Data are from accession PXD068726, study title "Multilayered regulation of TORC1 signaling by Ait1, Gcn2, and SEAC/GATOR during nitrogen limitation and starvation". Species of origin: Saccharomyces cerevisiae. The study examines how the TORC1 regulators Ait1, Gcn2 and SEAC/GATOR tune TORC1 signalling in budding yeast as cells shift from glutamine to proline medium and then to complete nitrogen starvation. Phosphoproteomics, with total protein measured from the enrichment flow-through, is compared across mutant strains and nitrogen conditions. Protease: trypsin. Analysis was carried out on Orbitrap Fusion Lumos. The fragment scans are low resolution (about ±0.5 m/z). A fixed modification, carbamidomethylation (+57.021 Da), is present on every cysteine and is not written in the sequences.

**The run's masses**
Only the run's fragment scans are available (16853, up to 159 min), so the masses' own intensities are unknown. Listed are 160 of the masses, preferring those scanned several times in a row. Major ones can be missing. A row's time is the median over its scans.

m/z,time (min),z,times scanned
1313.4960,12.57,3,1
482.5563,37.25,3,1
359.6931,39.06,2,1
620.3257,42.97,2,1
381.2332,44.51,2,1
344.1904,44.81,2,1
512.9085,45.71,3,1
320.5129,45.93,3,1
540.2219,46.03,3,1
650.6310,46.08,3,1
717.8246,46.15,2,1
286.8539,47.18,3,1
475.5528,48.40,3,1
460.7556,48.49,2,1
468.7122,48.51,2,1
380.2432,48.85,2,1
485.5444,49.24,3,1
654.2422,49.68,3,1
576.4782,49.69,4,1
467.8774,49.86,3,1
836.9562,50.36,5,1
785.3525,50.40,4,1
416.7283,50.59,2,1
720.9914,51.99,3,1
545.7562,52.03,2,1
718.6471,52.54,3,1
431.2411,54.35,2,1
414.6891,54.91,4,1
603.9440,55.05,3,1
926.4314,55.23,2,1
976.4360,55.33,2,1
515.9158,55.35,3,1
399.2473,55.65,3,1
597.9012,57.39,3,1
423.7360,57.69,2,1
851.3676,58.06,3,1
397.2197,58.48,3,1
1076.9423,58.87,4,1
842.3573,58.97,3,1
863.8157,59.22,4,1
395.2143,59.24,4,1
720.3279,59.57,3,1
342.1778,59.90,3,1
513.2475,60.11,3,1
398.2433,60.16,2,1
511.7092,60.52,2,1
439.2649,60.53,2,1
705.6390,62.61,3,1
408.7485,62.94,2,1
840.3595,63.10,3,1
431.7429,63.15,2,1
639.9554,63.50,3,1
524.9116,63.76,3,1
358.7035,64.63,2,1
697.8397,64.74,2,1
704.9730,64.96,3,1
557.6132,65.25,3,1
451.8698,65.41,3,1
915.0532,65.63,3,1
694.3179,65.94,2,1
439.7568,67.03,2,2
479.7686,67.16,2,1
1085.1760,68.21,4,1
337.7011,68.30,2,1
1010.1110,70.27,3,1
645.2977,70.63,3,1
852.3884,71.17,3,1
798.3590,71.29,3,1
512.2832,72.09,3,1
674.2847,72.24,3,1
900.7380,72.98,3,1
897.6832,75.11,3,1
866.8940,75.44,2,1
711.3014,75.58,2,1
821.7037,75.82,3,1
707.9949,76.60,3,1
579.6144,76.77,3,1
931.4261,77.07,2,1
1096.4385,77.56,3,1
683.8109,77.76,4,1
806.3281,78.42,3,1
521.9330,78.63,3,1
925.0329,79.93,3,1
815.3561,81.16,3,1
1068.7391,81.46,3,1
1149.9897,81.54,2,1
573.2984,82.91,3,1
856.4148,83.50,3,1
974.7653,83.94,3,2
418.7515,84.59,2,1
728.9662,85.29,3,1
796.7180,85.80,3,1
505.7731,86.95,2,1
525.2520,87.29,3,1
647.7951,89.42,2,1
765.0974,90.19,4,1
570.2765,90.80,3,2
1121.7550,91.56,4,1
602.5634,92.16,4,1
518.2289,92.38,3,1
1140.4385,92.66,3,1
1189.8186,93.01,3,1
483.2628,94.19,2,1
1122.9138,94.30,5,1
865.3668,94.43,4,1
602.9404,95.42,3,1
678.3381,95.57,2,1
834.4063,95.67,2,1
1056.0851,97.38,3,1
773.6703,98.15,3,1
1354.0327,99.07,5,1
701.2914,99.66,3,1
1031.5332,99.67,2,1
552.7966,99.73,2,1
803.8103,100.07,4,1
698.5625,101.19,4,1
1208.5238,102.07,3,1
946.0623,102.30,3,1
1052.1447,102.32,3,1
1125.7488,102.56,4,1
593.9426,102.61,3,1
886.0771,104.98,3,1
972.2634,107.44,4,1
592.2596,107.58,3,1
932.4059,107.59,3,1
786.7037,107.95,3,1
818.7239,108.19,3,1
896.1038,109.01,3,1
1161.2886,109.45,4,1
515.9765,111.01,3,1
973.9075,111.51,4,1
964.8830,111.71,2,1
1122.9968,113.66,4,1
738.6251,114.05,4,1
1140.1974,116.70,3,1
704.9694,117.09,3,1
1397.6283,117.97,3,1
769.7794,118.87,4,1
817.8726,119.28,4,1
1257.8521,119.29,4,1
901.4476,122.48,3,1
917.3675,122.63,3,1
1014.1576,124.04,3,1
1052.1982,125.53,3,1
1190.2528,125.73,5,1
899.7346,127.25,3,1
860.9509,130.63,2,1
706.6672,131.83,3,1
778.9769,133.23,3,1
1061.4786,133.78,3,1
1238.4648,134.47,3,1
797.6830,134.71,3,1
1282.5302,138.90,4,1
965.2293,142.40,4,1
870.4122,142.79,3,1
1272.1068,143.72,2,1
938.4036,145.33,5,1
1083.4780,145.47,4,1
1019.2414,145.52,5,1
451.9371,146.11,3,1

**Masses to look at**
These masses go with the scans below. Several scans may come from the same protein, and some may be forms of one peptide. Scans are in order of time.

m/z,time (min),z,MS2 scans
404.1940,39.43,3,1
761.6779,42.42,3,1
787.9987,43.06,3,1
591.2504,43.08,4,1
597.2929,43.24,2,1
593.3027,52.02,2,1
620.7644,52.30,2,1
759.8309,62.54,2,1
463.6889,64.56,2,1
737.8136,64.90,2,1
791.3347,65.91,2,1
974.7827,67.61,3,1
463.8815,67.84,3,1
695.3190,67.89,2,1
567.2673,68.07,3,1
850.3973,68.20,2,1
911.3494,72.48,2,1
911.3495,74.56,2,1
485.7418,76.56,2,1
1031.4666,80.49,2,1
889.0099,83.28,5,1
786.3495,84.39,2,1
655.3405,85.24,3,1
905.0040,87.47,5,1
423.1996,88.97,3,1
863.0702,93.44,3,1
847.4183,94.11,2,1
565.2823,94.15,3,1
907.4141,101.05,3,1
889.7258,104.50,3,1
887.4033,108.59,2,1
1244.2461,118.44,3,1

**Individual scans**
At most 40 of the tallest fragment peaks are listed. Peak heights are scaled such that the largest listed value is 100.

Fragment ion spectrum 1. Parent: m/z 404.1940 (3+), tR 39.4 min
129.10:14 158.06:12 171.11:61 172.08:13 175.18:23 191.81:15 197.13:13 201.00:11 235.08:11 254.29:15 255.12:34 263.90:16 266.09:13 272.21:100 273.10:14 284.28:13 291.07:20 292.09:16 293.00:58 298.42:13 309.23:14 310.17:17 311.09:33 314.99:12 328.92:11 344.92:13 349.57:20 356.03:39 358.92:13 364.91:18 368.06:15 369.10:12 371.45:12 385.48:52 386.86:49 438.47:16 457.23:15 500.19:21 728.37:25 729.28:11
ID: RKDGS[Phospho]SDIPR - toss-up / RKDGSS[Phospho]DIPR - toss-up
Too few site-determining ions to place the modification firmly.
From: Protein kinase-like protein SCY1 (SCY1, P53009)
Assignments for the first candidate:
129.10 → a1+
158.06 → y1-NH3+
175.18 → y1+
201.00 → b3++
254.29 → y2-H2O+
263.90 → b5-H3PO4++
272.21 → y2+
328.92 → y6-H3PO4++
356.03 → b6++
364.91 → b7-H3PO4++
385.48 → y3+
457.23 → b4+
500.19 → y4+
728.37 → b7-H3PO4+
729.28 → b7-H3PO4+ isotope

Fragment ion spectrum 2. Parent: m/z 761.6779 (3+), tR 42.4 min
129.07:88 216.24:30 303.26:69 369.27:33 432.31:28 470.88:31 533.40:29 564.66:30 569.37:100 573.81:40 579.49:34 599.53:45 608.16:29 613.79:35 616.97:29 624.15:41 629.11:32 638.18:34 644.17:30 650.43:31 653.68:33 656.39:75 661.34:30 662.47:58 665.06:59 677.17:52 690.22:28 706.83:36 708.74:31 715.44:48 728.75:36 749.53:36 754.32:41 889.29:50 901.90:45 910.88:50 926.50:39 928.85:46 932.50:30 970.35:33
ID: ISKQETS[Phospho]EEEDTAGKHEQR picked at isotope +1 - toss-up / ISKQET[Phospho]SEEEDTAGKHEQR picked at isotope +1 - long shot / IS[Phospho]KQETSEEEDTAGKHEQR picked at isotope +1 - long shot / ISKQETSEEEDT[Phospho]AGKHEQR picked at isotope +1 - long shot
Too few site-determining ions to place the modification firmly.
From: Protein HOS4 (HOS4, P40480)
Assignments for the first candidate:
303.26 → y2+
432.31 → y3+
569.37 → y4+
650.43 → y11++
728.75 → prec-H3PO4+++
754.32 → y6+
926.50 → y8+

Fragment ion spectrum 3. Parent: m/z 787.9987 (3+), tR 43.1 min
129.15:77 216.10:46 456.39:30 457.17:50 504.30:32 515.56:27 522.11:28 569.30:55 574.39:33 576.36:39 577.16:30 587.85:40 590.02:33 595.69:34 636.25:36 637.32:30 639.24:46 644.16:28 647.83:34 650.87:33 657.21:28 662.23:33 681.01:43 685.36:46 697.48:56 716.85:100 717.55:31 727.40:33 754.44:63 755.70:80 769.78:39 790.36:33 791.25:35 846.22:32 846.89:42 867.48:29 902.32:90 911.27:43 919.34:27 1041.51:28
ID: ISKQET[Phospho]S[Phospho]EEEDTAGKHEQR - toss-up / ISKQETS[Phospho]EEEDT[Phospho]AGKHEQR - long shot / IS[Phospho]KQETS[Phospho]EEEDTAGKHEQR - long shot / IS[Phospho]KQET[Phospho]SEEEDTAGKHEQR - long shot
Too few site-determining ions to place the modification firmly.
From: Protein HOS4 (HOS4, P40480), if the peptide is right
Assignments for the first candidate:
457.17 → b4+
569.30 → y4+
636.25 → y15+++
697.48 → y5+
754.44 → y6+
755.70 → prec-H3PO4+++
1041.51 → y9+

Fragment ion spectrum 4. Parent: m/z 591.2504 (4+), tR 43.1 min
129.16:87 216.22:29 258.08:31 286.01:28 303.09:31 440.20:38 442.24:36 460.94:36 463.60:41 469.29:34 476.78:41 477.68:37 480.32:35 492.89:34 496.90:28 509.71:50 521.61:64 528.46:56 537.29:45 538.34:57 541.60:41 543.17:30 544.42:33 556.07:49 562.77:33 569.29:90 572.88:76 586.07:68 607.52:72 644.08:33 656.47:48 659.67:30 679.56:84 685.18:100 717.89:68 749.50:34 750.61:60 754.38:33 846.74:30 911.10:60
ID: IS[Phospho]KQETS[Phospho]EEEDTAGKHEQR - likely / IS[Phospho]KQET[Phospho]SEEEDTAGKHEQR - long shot / ISKQET[Phospho]S[Phospho]EEEDTAGKHEQR - long shot
Too few site-determining ions to place the modification firmly.
From: Protein HOS4 (HOS4, P40480)
Assignments for the first candidate:
286.01 → y2-NH3+
303.09 → y2+
521.61 → y9++
537.29 → b4+
569.29 → y4+
586.07 → y10++
750.61 → y18+++
754.38 → y6+

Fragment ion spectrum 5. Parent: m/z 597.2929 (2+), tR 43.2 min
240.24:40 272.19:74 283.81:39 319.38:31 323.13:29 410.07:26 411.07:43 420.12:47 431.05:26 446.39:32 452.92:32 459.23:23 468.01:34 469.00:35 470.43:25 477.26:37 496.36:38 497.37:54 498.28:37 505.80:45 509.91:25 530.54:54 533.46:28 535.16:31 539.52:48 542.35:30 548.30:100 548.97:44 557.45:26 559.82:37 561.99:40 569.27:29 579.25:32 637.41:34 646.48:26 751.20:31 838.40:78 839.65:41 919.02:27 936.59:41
ID: GSISNAS[Phospho]PKPR - near certain
From: Rho-type GTPase-activating protein 2 (RGA2, Q06407)
Assignments:
240.24 → b3-H2O+
272.19 → y2+
459.23 → b5+
469.00 → y8++
497.37 → y4+
530.54 → b6+
548.30 → prec-H3PO4++
569.27 → y10++
637.41 → y6-H3PO4+
646.48 → y5-H2O+
838.40 → y8-H3PO4+
936.59 → y8+

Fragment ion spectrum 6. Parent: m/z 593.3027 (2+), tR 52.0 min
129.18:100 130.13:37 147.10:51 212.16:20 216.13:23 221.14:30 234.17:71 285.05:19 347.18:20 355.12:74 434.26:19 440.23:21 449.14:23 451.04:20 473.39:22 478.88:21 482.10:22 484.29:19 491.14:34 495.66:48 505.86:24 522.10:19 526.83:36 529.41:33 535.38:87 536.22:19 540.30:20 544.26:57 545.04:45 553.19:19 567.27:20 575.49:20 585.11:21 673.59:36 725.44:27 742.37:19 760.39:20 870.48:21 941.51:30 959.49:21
ID: KAQSS[Phospho]LGSISK - toss-up / KAQS[Phospho]SLGSISK - toss-up / KAQSSLGS[Phospho]ISK - long shot
Too few site-determining ions to place the modification firmly.
From: Rho-type GTPase-activating protein 2 (RGA2, Q06407)
Assignments for the first candidate:
129.18 → y1-H2O+
147.10 → y1+
216.13 → y2-H2O+
234.17 → y2+
347.18 → y3+
434.26 → y4+
484.29 → b5-H3PO4+
491.14 → y5+
529.41 → y10++
544.26 → prec-H3PO4++
585.11 → prec-NH3++
760.39 → y8-H3PO4+
941.51 → b10-H3PO4+
959.49 → y10-H3PO4+

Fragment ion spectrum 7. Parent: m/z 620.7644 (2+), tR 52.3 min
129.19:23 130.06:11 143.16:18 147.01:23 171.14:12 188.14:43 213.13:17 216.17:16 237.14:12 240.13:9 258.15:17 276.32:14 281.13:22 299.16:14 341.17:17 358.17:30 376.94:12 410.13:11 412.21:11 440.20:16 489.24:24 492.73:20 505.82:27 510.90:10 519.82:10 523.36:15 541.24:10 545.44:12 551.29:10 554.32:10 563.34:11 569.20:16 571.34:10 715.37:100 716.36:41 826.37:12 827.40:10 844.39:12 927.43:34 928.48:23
ID: NTT[Phospho]EPENVEK - likely / NT[Phospho]TEPENVEK - long shot
Too few site-determining ions to place the modification firmly.
From: Protein HOS4 (HOS4, P40480)
Assignments for the first candidate:
129.19 → y1-H2O+
147.01 → y1+
188.14 → a2+
216.17 → b2+
258.15 → y2-H2O+
276.32 → y2+
299.16 → b3-H3PO4+
358.17 → y3-NH3+ or y6++
489.24 → y4+
715.37 → y6+
716.36 → y6+ isotope
826.37 → y7-H2O+
844.39 → y7+
927.43 → y8-H3PO4+
928.48 → y8-H3PO4+ isotope

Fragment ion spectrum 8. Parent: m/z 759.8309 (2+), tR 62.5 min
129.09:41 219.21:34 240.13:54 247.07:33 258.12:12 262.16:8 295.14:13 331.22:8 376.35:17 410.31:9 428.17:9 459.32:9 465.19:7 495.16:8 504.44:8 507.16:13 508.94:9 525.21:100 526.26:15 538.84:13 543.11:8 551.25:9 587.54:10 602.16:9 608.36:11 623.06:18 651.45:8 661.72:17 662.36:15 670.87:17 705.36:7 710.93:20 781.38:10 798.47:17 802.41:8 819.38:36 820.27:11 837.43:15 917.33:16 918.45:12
ID: FVEKPNT[Phospho]PPS[Phospho]SR - very likely / FVEKPNT[Phospho]PPSS[Phospho]R - long shot
Too few site-determining ions to place the modification firmly.
From: Protein STB1 (STB1, P42845)
Assignments for the first candidate:
219.21 → a2+
247.07 → b2+
262.16 → y2+
331.22 → y3-H3PO4+
376.35 → b3+
428.17 → y4-H3PO4+
504.44 → b4+
525.21 → y5-H3PO4+
623.06 → y5+
710.93 → prec-H3PO4++
798.47 → b7-H3PO4+
917.33 → y8-H3PO4+

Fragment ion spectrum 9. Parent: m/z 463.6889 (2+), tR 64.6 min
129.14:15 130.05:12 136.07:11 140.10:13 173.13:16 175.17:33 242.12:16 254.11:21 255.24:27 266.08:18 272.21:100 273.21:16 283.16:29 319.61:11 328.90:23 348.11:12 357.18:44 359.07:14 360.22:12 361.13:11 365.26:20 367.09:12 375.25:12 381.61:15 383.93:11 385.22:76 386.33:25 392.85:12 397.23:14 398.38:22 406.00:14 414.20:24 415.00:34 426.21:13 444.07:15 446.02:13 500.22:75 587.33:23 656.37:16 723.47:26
ID: DGS[Phospho]SDIPR - very likely
From: Protein kinase-like protein SCY1 (SCY1, P53009)
Assignments:
173.13 → b2+
175.17 → y1+
242.12 → b3-H3PO4+
254.11 → y2-H2O+
272.21 → y2+
357.18 → y7-H3PO4++
385.22 → y3+
386.33 → y3+ isotope
415.00 → prec-H3PO4++
444.07 → b5-H3PO4+
500.22 → y4+
587.33 → y5+
656.37 → y6-H3PO4+

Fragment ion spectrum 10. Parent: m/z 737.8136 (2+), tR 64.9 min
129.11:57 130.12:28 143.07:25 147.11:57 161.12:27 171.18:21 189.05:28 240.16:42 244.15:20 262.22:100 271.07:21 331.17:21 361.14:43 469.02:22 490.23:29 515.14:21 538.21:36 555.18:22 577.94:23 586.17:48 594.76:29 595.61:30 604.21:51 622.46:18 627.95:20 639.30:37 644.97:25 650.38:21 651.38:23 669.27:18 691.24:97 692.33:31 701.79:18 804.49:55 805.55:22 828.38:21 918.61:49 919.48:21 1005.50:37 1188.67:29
ID: STS[Phospho]NSNLSNEVDK - toss-up / STSNS[Phospho]NLSNEVDK - toss-up
Too few site-determining ions to place the modification firmly.
From: Putative uncharacterized protein YLR053C (YLR053C, Q12026)
Assignments for the first candidate:
129.11 → y1-H2O+
147.11 → y1+
161.12 → a2+
171.18 → b2-H2O+
189.05 → b2+
244.15 → y2-H2O+
262.22 → y2+
361.14 → y3+
490.23 → y4+
594.76 → y11-H3PO4++
604.21 → y5+
691.24 → y6+
692.33 → y6+ isotope
804.49 → y7+
805.55 → y7+ isotope
918.61 → y8+
919.48 → y8+ isotope
1005.50 → y9+
1188.67 → y11-H3PO4+

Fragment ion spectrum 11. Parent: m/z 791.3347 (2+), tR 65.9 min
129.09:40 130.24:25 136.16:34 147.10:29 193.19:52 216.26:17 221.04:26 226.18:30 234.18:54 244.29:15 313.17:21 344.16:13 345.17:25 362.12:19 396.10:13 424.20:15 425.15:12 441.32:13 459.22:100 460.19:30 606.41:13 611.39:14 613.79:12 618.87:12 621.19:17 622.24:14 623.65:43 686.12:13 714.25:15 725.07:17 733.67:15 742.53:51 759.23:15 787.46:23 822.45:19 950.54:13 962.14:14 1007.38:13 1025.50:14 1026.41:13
ID: GYES[Phospho]DKDTFPQSK - near certain
From: Spindle assembly checkpoint serine/threonine-protein kinase BUB1 (BUB1, P41695)
Assignments:
129.09 → y1-H2O+
136.16 → immonium Y
147.10 → y1+
193.19 → a2+
221.04 → b2+
234.18 → y2+
344.16 → y3-H2O+
345.17 → y3-NH3+ or y6-H2O++
362.12 → y3+
441.32 → y4-H2O+
459.22 → y4+
460.19 → y4+ isotope
606.41 → y5+
742.53 → prec-H3PO4++
822.45 → y7+
950.54 → y8+
1025.50 → b9-H3PO4+

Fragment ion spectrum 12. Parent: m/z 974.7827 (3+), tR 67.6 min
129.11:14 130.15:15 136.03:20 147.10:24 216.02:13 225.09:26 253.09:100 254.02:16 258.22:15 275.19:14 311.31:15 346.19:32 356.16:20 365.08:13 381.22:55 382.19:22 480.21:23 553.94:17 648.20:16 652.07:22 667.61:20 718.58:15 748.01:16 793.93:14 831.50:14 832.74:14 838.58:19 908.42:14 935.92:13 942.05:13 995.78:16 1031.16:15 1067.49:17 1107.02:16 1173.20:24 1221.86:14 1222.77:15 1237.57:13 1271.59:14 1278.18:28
ID: DHQVGDLESQQRS[Phospho]PNSSSGGTTNIAQK picked at isotope +1 - long shot / DHQVGDLESQQRSPNSSS[Phospho]GGTTNIAQK picked at isotope +1 - long shot / DHQVGDLESQQRSPNSS[Phospho]SGGTTNIAQK picked at isotope +1 - long shot / DHQVGDLESQQRSPNS[Phospho]SSGGTTNIAQK picked at isotope +1 - long shot
Too few site-determining ions to place the modification firmly.
From: Rho-type GTPase-activating protein 2 (RGA2, Q06407), if the peptide is right
Assignments for the first candidate:
129.11 → y1-H2O+
130.15 → y1-NH3+
147.10 → y1+
225.09 → a2+
253.09 → b2+
258.22 → y2-NH3+
275.19 → y2+
346.19 → y3+
381.22 → b3+
480.21 → b4+
793.93 → y16-H3PO4++
942.05 → prec-H3PO4+++
1221.86 → y23++
1237.57 → b11+

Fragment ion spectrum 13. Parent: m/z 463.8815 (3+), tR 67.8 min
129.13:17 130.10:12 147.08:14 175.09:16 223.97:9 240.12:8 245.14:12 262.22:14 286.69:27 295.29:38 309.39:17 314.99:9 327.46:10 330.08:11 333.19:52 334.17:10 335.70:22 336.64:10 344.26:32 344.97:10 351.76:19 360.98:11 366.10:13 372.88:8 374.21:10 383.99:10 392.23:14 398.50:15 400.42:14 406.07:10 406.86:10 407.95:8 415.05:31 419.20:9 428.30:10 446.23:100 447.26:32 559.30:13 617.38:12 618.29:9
ID: EKT[Phospho]QS[Phospho]PILASR - near certain
From: Protein HOS4 (HOS4, P40480)
Assignments:
175.09 → y1+
240.12 → b2-H2O+
245.14 → y2-NH3+
262.22 → y2+
333.19 → y3+
446.23 → y4+
447.26 → y4+ isotope
559.30 → y5+

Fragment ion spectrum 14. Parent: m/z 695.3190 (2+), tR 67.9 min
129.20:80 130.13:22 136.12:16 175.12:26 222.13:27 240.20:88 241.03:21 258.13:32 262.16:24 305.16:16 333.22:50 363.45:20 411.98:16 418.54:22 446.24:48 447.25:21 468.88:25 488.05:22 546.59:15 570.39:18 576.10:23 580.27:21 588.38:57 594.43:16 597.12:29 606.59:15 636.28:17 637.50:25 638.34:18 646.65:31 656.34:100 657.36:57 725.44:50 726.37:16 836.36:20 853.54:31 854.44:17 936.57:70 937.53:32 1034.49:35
Same neutral mass as scan 13, at another charge and at about the same time. Shared peaks include that scan's y1+, y2+, y3+ and y4+.
ID: EKT[Phospho]QS[Phospho]PILASR - near certain
From: Protein HOS4 (HOS4, P40480)
Assignments:
175.12 → y1+
240.20 → b2-H2O+
258.13 → b2+
262.16 → y2+
333.22 → y3+
363.45 → y7-H3PO4++
446.24 → y4+
636.28 → b5-H3PO4+
646.65 → prec-H3PO4++
656.34 → y6+
657.36 → y6+ isotope
725.44 → y7-H3PO4+
726.37 → y7-H3PO4+ isotope
853.54 → y8-H3PO4+
854.44 → y8-H3PO4+ isotope
1034.49 → y9-H3PO4+

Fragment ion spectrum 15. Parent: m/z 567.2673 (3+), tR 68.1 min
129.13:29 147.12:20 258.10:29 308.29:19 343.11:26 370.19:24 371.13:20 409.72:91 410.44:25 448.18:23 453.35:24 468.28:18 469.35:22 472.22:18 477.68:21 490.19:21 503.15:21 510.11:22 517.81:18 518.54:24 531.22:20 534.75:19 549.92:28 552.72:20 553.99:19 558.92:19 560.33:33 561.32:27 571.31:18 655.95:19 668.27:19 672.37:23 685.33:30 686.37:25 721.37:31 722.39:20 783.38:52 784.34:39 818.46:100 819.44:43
ID: KTNS[Phospho]TGNVPCLTAEK - toss-up / KT[Phospho]NSTGNVPCLTAEK - long shot / KTNST[Phospho]GNVPCLTAEK - long shot
Too few site-determining ions to place the modification firmly.
From: Activator of SKN7 protein 10 (ASK10, P48361)
Assignments for the first candidate:
129.13 → y1-H2O+
147.12 → y1+
258.10 → b5-H3PO4++ or y2-H2O+
343.11 → b7-H3PO4++
409.72 → y7++
448.18 → y4+
490.19 → b9++
534.75 → prec-H3PO4+++
571.31 → b6-H3PO4+
668.27 → b12-H2O++
685.33 → b7-H3PO4+
721.37 → y6+
783.38 → b7+
818.46 → y7+
819.44 → y7+ isotope

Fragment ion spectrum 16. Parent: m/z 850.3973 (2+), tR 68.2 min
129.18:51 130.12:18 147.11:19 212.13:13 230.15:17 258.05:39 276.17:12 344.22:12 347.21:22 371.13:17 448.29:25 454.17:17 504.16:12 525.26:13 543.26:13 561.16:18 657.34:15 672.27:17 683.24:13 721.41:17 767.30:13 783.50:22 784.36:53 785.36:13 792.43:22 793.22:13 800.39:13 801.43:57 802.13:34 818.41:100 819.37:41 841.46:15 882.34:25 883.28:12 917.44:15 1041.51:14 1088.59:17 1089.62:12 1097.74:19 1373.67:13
ID: KTNS[Phospho]TGNVPCLTAEK - toss-up / KTNST[Phospho]GNVPCLTAEK - long shot
Too few site-determining ions to place the modification firmly.
From: Activator of SKN7 protein 10 (ASK10, P48361)
Assignments for the first candidate:
129.18 → y1-H2O+
147.11 → y1+
212.13 → b2-H2O+
230.15 → b2+
276.17 → y2+
344.22 → b3+
347.21 → y3+
448.29 → y4+
543.26 → y5-H2O+
721.41 → y6+
784.36 → b8-H3PO4+
785.36 → b8-H3PO4+ isotope
800.39 → y7-H2O+
801.43 → prec-H3PO4++
818.41 → y7+
819.37 → y7+ isotope
841.46 → prec-H2O++
882.34 → b8+
883.28 → b8+ isotope
917.44 → y8+
1041.51 → b10-H3PO4+
1088.59 → y10+
1089.62 → y10+ isotope

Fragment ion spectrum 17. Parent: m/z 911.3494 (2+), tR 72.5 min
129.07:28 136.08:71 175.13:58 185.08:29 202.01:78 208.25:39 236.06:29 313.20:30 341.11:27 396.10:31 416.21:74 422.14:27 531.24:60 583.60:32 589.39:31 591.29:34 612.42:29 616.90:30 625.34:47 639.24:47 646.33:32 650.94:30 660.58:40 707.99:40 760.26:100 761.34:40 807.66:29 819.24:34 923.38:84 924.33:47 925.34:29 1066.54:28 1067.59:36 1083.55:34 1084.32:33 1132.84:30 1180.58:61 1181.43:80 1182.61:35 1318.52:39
ID: NSEGSS[Phospho]PCYNDDQIR - very likely / NSEGS[Phospho]SPCYNDDQIR - long shot
Too few site-determining ions to place the modification firmly.
From: Activator of SKN7 protein 10 (ASK10, P48361)
Assignments for the first candidate:
136.08 → immonium Y
175.13 → y1+
185.08 → b2-NH3+
202.01 → b2+
416.21 → y3+
531.24 → y4+
625.34 → y10-H3PO4++
646.33 → y5+
760.26 → y6+
761.34 → y6+ isotope
923.38 → y7+
924.33 → y7+ isotope
1083.55 → y8+
1180.58 → y9+

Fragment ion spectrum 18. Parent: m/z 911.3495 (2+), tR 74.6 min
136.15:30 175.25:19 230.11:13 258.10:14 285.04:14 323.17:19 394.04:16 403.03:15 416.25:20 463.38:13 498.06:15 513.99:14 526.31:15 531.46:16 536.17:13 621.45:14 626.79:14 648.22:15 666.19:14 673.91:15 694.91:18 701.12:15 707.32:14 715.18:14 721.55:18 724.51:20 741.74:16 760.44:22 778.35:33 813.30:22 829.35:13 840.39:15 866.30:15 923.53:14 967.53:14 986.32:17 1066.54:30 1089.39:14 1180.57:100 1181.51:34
The same precursor as scan 17, but 2 min later. Shared peaks include that scan's y1+, y3+, y4+, y6+, y7+ and y9+.
ID: NSEGSS[Phospho]PCYNDDQIR - toss-up / NS[Phospho]EGSSPCYNDDQIR - long shot / NSEGS[Phospho]SPCYNDDQIR - long shot
Too few site-determining ions to place the modification firmly.
From: Activator of SKN7 protein 10 (ASK10, P48361)
Assignments for the first candidate:
136.15 → immonium Y
175.25 → y1+
416.25 → y3+
531.46 → y4+
760.44 → y6+
923.53 → y7+
1066.54 → y8-NH3+
1180.57 → y9+
1181.51 → y9+ isotope

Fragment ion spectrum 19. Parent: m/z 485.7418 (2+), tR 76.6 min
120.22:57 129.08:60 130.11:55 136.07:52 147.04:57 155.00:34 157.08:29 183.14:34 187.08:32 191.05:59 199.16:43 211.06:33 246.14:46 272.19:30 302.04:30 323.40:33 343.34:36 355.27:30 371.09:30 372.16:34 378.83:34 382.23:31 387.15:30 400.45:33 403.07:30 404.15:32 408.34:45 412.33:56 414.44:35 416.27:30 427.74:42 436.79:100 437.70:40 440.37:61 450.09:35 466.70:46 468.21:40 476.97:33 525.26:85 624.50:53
ID: M[Oxidation]TVIS[Phospho]PVK - very likely / M[Oxidation]T[Phospho]VISPVK - long shot
Too few site-determining ions to place the modification firmly.
From: Protein STB1 (STB1, P42845)
Assignments for the first candidate:
129.08 → y1-H2O+
147.04 → y1+
246.14 → y2+
343.34 → y3+
412.33 → y7++ or y4-H3PO4+
436.79 → prec-H3PO4++
476.97 → prec-H2O++
525.26 → y5-H3PO4+

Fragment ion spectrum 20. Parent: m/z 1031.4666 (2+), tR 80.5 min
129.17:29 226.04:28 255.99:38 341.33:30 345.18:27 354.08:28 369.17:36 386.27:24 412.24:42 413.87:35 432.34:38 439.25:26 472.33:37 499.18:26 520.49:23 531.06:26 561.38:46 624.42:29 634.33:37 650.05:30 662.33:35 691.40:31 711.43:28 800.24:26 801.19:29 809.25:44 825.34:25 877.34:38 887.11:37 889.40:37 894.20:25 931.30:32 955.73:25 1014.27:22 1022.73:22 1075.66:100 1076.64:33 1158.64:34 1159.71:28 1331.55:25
ID: TPGSSTFQT[Phospho]PTTNTPTTSR - likely / T[Phospho]PGSSTFQTPTTNTPTTSR - long shot
Too few site-determining ions to place the modification firmly.
From: DNA polymerase alpha subunit B (POL12, P38121), if the peptide is right
Assignments for the first candidate:
255.99 → b3+
345.18 → y3-H2O+
412.24 → b5-H2O+
531.06 → b6+
561.38 → y5+
662.33 → y6+
877.34 → y8+
889.40 → b9-H3PO4+
1022.73 → prec-H2O++
1075.66 → y10+
1076.64 → y10+ isotope
1158.64 → y11-H3PO4+
1159.71 → y11-H3PO4+ isotope

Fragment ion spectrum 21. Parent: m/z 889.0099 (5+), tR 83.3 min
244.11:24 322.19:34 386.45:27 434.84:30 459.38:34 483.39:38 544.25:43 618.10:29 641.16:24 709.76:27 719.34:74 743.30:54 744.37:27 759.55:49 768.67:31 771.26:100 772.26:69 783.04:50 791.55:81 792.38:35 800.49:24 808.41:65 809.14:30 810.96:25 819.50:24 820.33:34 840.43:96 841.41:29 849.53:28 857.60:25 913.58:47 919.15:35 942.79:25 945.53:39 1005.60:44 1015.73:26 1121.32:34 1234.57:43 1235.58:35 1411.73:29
ID: YERPPQPPPAYDPNHRPPSSSENS[Phospho]AAANVNDGQTPYHFR - long shot / YERPPQPPPAYDPNHRPPSSS[Phospho]ENSAAANVNDGQTPYHFR - long shot / YERPPQPPPAYDPNHRPPS[Phospho]SSENSAAANVNDGQTPYHFR - long shot / YERPPQPPPAYDPNHRPPSS[Phospho]SENSAAANVNDGQTPYHFR - long shot
Too few site-determining ions to place the modification firmly.
From: Protein PNS1 (PNS1, Q12412)
Assignments for the first candidate:
322.19 → y2+
386.45 → b6++
434.84 → b7++
459.38 → y3+
483.39 → b8++
618.10 → y10++
719.34 → y5+
771.26 → b6+
820.33 → y6+
942.79 → b26-H3PO4+++
1005.60 → y8+
1234.57 → y10+
1235.58 → y10+ isotope
1411.73 → b12+

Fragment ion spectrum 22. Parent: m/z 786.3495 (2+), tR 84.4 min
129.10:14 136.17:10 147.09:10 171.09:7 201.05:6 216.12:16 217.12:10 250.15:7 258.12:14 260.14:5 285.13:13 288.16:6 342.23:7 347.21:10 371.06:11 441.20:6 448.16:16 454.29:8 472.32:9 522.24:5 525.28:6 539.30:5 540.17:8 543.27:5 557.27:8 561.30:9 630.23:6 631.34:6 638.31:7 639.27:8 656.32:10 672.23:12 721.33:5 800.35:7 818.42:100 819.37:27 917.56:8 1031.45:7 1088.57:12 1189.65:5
ID: TNS[Phospho]TGNVPCLTAEK - very likely / T[Phospho]NSTGNVPCLTAEK - long shot
Too few site-determining ions to place the modification firmly.
From: Activator of SKN7 protein 10 (ASK10, P48361)
Assignments for the first candidate:
129.10 → y1-H2O+
147.09 → y1+
216.12 → b2+
258.12 → y2-H2O+
285.13 → b3-H3PO4+
347.21 → y3+
448.16 → y4+
543.27 → y5-H2O+
557.27 → b6-H3PO4+
561.30 → y5+
638.31 → b6-NH3+
656.32 → b7-H3PO4+
721.33 → y6+
800.35 → y7-H2O+
818.42 → y7+
819.37 → y7+ isotope
917.56 → y8+
1031.45 → y9+
1088.57 → y10+
1189.65 → y11+

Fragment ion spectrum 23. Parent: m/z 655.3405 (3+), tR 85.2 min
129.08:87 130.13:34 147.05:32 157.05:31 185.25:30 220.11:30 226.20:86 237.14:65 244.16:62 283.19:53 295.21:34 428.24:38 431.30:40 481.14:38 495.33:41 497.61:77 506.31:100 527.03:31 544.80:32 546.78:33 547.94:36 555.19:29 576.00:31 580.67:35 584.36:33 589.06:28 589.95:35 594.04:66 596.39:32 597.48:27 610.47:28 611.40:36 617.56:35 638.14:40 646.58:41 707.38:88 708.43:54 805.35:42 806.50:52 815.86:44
ID: VHDELPSPGKVPLS[Phospho]PSPK - likely / VHDELPSPGKVPLSPS[Phospho]PK - long shot
Too few site-determining ions to place the modification firmly.
From: Rho-type GTPase-activating protein 2 (RGA2, Q06407)
Assignments for the first candidate:
129.08 → y1-H2O+
147.05 → y1+
220.11 → b2-NH3+
226.20 → y2-H2O+
237.14 → b2+
244.16 → y2+
428.24 → y4+
481.14 → b4+
594.04 → y11++
610.47 → y6-H3PO4+
707.38 → y7-H3PO4+
805.35 → y7+
806.50 → y8-H3PO4+

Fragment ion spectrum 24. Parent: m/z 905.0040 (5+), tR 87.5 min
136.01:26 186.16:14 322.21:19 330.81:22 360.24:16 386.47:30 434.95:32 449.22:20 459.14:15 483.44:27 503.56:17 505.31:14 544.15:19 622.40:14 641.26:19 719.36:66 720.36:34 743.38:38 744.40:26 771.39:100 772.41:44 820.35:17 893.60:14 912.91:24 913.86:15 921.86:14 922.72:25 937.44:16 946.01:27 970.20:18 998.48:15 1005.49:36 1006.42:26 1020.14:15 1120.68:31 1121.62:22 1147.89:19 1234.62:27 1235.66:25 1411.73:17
ID: YERPPQPPPAYDPNHRPPS[Phospho]SSENS[Phospho]AAANVNDGQTPYHFR - long shot / YERPPQPPPAYDPNHRPPSS[Phospho]SENS[Phospho]AAANVNDGQTPYHFR - long shot / YERPPQPPPAYDPNHRPPSSS[Phospho]ENS[Phospho]AAANVNDGQTPYHFR - long shot / YERPPQPPPAYDPNHRPPS[Phospho]SS[Phospho]ENSAAANVNDGQTPYHFR - long shot
Too few site-determining ions to place the modification firmly.
From: Protein PNS1 (PNS1, Q12412), if the peptide is right
Assignments for the first candidate:
136.01 → immonium Y
322.21 → y2+
360.24 → y5++
386.47 → b6++
434.95 → b7++
449.22 → b3+
459.14 → y3+
483.44 → b8++
503.56 → y8++
622.40 → y4+
719.36 → y5+
720.36 → y5+ isotope
743.38 → a6+ or y20-H2O+++
771.39 → b6+
772.41 → b6+ isotope
820.35 → y6+
922.72 → y17-H3PO4++
1005.49 → y8+
1006.42 → y8+ isotope
1120.68 → y9+
1121.62 → y9+ isotope
1234.62 → y10+
1235.66 → y10+ isotope
1411.73 → b12+

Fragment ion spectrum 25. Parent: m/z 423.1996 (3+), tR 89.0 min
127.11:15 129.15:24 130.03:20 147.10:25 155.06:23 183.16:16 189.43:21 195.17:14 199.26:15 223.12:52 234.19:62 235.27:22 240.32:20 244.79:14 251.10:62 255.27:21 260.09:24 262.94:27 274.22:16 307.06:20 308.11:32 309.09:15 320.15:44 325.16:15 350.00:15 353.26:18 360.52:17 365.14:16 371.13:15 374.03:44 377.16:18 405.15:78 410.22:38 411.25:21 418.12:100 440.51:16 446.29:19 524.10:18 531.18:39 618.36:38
ID: LHGPFSLS[Phospho]DSK - very likely / LHGPFSLSDS[Phospho]K - long shot
Too few site-determining ions to place the modification firmly.
From: DNA polymerase alpha subunit B (POL12, P38121)
Assignments for the first candidate:
147.10 → y1+
223.12 → a2+
234.19 → y2+
251.10 → b2+
308.11 → b3+
320.15 → b6++
377.16 → a4+ or b7++
405.15 → b4+
418.12 → y4-H3PO4+

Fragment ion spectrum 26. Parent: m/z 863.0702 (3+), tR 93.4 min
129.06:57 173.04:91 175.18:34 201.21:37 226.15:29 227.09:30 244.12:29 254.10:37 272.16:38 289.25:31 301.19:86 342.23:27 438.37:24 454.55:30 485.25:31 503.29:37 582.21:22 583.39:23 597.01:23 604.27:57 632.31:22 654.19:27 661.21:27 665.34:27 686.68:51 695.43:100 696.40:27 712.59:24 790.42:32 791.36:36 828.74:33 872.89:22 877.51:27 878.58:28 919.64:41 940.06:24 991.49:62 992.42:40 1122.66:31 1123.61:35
ID: TVAADQSATAPSS[Phospho]PTMNSSVTTINR - likely / TVAADQSATAPS[Phospho]SPTMNSSVTTINR - long shot / TVAADQS[Phospho]ATAPSSPTMNSSVTTINR - long shot
Too few site-determining ions to place the modification firmly.
From: Activator of SKN7 protein 10 (ASK10, P48361)
Assignments for the first candidate:
173.04 → a2+
175.18 → y1+
201.21 → b2+
244.12 → a3+
254.10 → b3-H2O+
272.16 → b3+
289.25 → y2+
503.29 → y4+
604.27 → y5+
661.21 → y12++
695.43 → y13-H3PO4++
790.42 → y7+
877.51 → y8+
991.49 → y9+
1122.66 → y10+

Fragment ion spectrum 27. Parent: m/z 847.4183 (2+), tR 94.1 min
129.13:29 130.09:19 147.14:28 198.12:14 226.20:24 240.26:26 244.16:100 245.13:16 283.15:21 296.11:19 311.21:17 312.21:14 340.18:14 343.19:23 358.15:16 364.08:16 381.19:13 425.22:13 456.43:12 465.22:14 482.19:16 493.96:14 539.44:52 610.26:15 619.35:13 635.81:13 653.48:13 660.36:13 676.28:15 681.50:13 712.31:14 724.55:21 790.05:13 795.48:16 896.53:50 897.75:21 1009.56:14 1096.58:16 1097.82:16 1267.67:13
ID: S[Phospho]TSAGNSITANAPVVPK - long shot / ST[Phospho]SAGNSITANAPVVPK - long shot / STS[Phospho]AGNSITANAPVVPK - long shot
Too few site-determining ions to place the modification firmly.
From: Activator of SKN7 protein 10 (ASK10, P48361)
Assignments for the first candidate:
129.13 → y1-H2O+
147.14 → y1+
226.20 → y2-H2O+
244.16 → y2+
343.19 → y3+
425.22 → y4-NH3+
539.44 → y5+
610.26 → y6+
724.55 → y7+
795.48 → y8+
896.53 → y9+
1009.56 → y10+
1096.58 → y11+
1267.67 → y13+

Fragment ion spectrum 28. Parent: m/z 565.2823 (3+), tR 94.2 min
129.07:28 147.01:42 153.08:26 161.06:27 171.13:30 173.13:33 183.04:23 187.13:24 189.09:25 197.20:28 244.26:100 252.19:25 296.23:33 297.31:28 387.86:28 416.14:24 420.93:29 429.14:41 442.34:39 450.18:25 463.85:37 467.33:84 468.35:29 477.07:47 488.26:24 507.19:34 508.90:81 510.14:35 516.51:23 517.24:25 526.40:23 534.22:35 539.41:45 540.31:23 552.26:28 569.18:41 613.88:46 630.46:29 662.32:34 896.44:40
ID: STSAGNS[Phospho]ITANAPVVPK - toss-up / STSAGNSIT[Phospho]ANAPVVPK - long shot / STS[Phospho]AGNSITANAPVVPK - long shot
Too few site-determining ions to place the modification firmly.
From: Activator of SKN7 protein 10 (ASK10, P48361)
Assignments for the first candidate:
129.07 → y1-H2O+
147.01 → y1+
161.06 → a2+
171.13 → b2-H2O+
189.09 → b2+
244.26 → y2+
442.34 → y4+
450.18 → b9++
539.41 → y5+
896.44 → y9+

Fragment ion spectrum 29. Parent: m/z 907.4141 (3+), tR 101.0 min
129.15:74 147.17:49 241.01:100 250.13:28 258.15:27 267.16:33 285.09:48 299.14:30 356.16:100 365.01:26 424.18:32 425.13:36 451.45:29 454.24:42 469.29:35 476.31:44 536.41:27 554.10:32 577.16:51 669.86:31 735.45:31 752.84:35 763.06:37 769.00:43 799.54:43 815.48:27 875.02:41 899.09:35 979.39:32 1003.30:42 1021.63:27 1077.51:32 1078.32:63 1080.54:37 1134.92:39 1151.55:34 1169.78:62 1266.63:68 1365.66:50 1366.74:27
ID: ST[Phospho]NALLEDDSTKVDATDESATSLEK - toss-up / S[Phospho]TNALLEDDSTKVDATDESATSLEK - toss-up
Too few site-determining ions to place the modification firmly.
From: Rho-type GTPase-activating protein 2 (RGA2, Q06407)
Assignments for the first candidate:
129.15 → y1-H2O+
147.17 → y1+
241.01 → a2+
258.15 → y2-H2O+
285.09 → b3-H3PO4+
356.16 → b4-H3PO4+
365.01 → b3-H2O+
454.24 → b4+
469.29 → b5-H3PO4+
476.31 → y4+
735.45 → y7+
875.02 → prec-H3PO4+++
899.09 → y17++
979.39 → y9+
1077.51 → y20++
1080.54 → y10+
1151.55 → y11+
1169.78 → y22++
1266.63 → y12+
1365.66 → y13+
1366.74 → y13+ isotope

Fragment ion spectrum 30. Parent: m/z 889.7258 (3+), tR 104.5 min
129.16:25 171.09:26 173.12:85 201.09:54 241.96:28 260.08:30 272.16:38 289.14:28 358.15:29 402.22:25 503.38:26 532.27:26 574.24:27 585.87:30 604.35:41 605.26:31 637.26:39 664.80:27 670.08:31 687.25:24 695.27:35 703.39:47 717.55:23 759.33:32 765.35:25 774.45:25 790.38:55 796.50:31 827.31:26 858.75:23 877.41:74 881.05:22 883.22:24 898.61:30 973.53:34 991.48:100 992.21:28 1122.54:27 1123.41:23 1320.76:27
ID: TVAADQS[Phospho]ATAPSS[Phospho]PTMNSSVTTINR - long shot / TVAADQSAT[Phospho]APSS[Phospho]PTMNSSVTTINR - long shot / TVAADQSATAPS[Phospho]S[Phospho]PTMNSSVTTINR - long shot
Too few site-determining ions to place the modification firmly.
From: Activator of SKN7 protein 10 (ASK10, P48361)
Assignments for the first candidate:
173.12 → a2+
201.09 → b2+
272.16 → b3+
289.14 → y2+
402.22 → y3+
503.38 → y4+
604.35 → y5+
695.27 → y13-H3PO4++
703.39 → y6+
790.38 → y7+
827.31 → b9-H3PO4+ or y15-H2O++
877.41 → y8+
991.48 → y9+
1122.54 → y10+
1123.41 → y10+ isotope
1320.76 → y12+

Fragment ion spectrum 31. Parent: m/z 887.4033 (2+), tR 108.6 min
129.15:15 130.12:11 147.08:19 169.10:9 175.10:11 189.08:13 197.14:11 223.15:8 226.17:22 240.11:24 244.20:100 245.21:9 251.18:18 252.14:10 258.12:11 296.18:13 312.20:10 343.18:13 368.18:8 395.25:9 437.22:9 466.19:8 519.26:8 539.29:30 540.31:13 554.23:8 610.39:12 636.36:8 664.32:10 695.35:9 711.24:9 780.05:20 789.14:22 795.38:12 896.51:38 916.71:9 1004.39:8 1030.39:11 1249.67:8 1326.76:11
ID: STS[Phospho]AGNS[Phospho]ITANAPVVPK - toss-up / S[Phospho]T[Phospho]SAGNSITANAPVVPK - long shot / S[Phospho]TS[Phospho]AGNSITANAPVVPK - long shot / ST[Phospho]S[Phospho]AGNSITANAPVVPK - long shot
Too few site-determining ions to place the modification firmly.
From: Activator of SKN7 protein 10 (ASK10, P48361)
Assignments for the first candidate:
129.15 → y1-H2O+
147.08 → y1+
189.08 → b2+
226.17 → y2-H2O+
244.20 → y2+
258.12 → b3-H3PO4+
343.18 → y3+
466.19 → b5-H2O+
539.29 → y5+
540.31 → y5+ isotope
610.39 → y6+
795.38 → y8+
896.51 → y9+
1249.67 → y13-H3PO4+

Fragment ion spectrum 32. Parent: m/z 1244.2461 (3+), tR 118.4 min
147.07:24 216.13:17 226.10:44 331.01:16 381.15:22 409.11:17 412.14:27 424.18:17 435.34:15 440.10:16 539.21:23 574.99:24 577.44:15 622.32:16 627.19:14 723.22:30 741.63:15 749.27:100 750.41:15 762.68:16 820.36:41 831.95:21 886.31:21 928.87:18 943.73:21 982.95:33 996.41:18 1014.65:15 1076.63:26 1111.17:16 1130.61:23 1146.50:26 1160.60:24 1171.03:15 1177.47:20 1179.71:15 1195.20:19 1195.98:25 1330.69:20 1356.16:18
ID: LSEAANGSRPFAENLES[Phospho]DINQTETGQAAPIDNYK - toss-up / LSEAANGSRPFAENLESDINQT[Phospho]ETGQAAPIDNYK - long shot / LS[Phospho]EAANGSRPFAENLESDINQTETGQAAPIDNYK - long shot
Too few site-determining ions to place the modification firmly.
From: mRNA-capping enzyme subunit beta (CET1, O13297), if the peptide is right
Assignments for the first candidate:
147.07 → y1+
424.18 → y3+
539.21 → y4+
723.22 → b14++
749.27 → y6+
750.41 → y6+ isotope
820.36 → y7+
886.31 → b9+
1076.63 → y10+
1111.17 → y30+++
1130.61 → b11+
1160.60 → y11-NH3+
1177.47 → y11+
1330.69 → b13+

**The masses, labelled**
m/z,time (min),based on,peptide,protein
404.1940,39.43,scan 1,RKDGS[Phospho]SDIPR (site uncertain),SCY1
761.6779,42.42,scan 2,ISKQETS[Phospho]EEEDTAGKHEQR picked at isotope +1 (site uncertain),HOS4
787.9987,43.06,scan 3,ISKQET[Phospho]S[Phospho]EEEDTAGKHEQR (only a guess),"HOS4, if the peptide is right"
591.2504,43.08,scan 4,IS[Phospho]KQETS[Phospho]EEEDTAGKHEQR (site uncertain),HOS4
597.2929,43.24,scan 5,GSISNAS[Phospho]PKPR,RGA2
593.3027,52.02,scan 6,KAQSS[Phospho]LGSISK (site uncertain),RGA2
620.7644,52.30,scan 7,NTT[Phospho]EPENVEK (site uncertain),HOS4
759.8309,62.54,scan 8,FVEKPNT[Phospho]PPS[Phospho]SR (site uncertain),STB1
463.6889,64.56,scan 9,DGS[Phospho]SDIPR,SCY1
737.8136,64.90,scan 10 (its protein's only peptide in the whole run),STS[Phospho]NSNLSNEVDK (site uncertain),YLR053C (rests on one peptide)
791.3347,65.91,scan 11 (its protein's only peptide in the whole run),GYES[Phospho]DKDTFPQSK,BUB1 (rests on one peptide)
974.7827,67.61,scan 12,DHQVGDLESQQRS[Phospho]PNSSSGGTTNIAQK picked at isotope +1 (only a guess),"RGA2, if the peptide is right"
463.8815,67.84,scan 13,EKT[Phospho]QS[Phospho]PILASR,HOS4
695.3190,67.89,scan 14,EKT[Phospho]QS[Phospho]PILASR,HOS4
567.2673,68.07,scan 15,KTNS[Phospho]TGNVPCLTAEK (site uncertain),ASK10
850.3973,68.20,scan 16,KTNS[Phospho]TGNVPCLTAEK (site uncertain),ASK10
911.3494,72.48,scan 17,NSEGSS[Phospho]PCYNDDQIR (site uncertain),ASK10
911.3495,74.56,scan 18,NSEGSS[Phospho]PCYNDDQIR (site uncertain),ASK10
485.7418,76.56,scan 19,M[Oxidation]TVIS[Phospho]PVK (site uncertain),STB1
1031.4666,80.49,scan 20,TPGSSTFQT[Phospho]PTTNTPTTSR (uncertain),"POL12, if the peptide is right"
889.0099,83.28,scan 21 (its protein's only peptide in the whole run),YERPPQPPPAYDPNHRPPSSSENS[Phospho]AAANVNDGQTPYHFR (site uncertain),PNS1 (rests on one peptide)
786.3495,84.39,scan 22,TNS[Phospho]TGNVPCLTAEK (site uncertain),ASK10
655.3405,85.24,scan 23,VHDELPSPGKVPLS[Phospho]PSPK (site uncertain),RGA2
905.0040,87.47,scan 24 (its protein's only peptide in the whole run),YERPPQPPPAYDPNHRPPS[Phospho]SSENS[Phospho]AAANVNDGQTPYHFR (only a guess),"PNS1, if the peptide is right (rests on one peptide)"
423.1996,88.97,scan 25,LHGPFSLS[Phospho]DSK (site uncertain),POL12
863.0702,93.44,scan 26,TVAADQSATAPSS[Phospho]PTMNSSVTTINR (site uncertain),ASK10
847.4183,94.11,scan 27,S[Phospho]TSAGNSITANAPVVPK (site uncertain),ASK10
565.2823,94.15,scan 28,STSAGNS[Phospho]ITANAPVVPK (site uncertain),ASK10
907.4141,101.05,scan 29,ST[Phospho]NALLEDDSTKVDATDESATSLEK (site uncertain),RGA2
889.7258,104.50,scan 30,TVAADQS[Phospho]ATAPSS[Phospho]PTMNSSVTTINR (site uncertain),ASK10
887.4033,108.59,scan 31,STS[Phospho]AGNS[Phospho]ITANAPVVPK (site uncertain),ASK10
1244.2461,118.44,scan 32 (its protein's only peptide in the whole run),LSEAANGSRPFAENLES[Phospho]DINQTETGQAAPIDNYK (only a guess),"CET1, if the peptide is right (rests on one peptide)"

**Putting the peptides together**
- Scans 1 and 9: 2 peptides of Protein kinase-like protein SCY1 (SCY1, P53009). These scans cover residues 787-796 of its 804 residues.
- Scans 2, 4, 7, 13 and 14: 3 peptides of Protein HOS4 (HOS4, P40480). These scans cover residues 32-50, 190-199 and 686-696 of its 1083 residues. Scan 3 may belong here too.
- Scans 5, 6, 23 and 29: 4 peptides of Rho-type GTPase-activating protein 2 (RGA2, Q06407). These scans cover residues 520-530, 592-616, 701-711 and 757-774 of its 1009 residues. Scan 12 may belong here too.
- Scans 8 and 19: 2 peptides of Protein STB1 (STB1, P42845). These scans cover residues 85-104 of its 420 residues.
- Scans 15, 16, 17, 18, 22, 26, 27, 28, 30 and 31: 5 peptides of Activator of SKN7 protein 10 (ASK10, P48361). These scans cover residues 943-957, 983-999, 1009-1033 and 1042-1056 of its 1146 residues.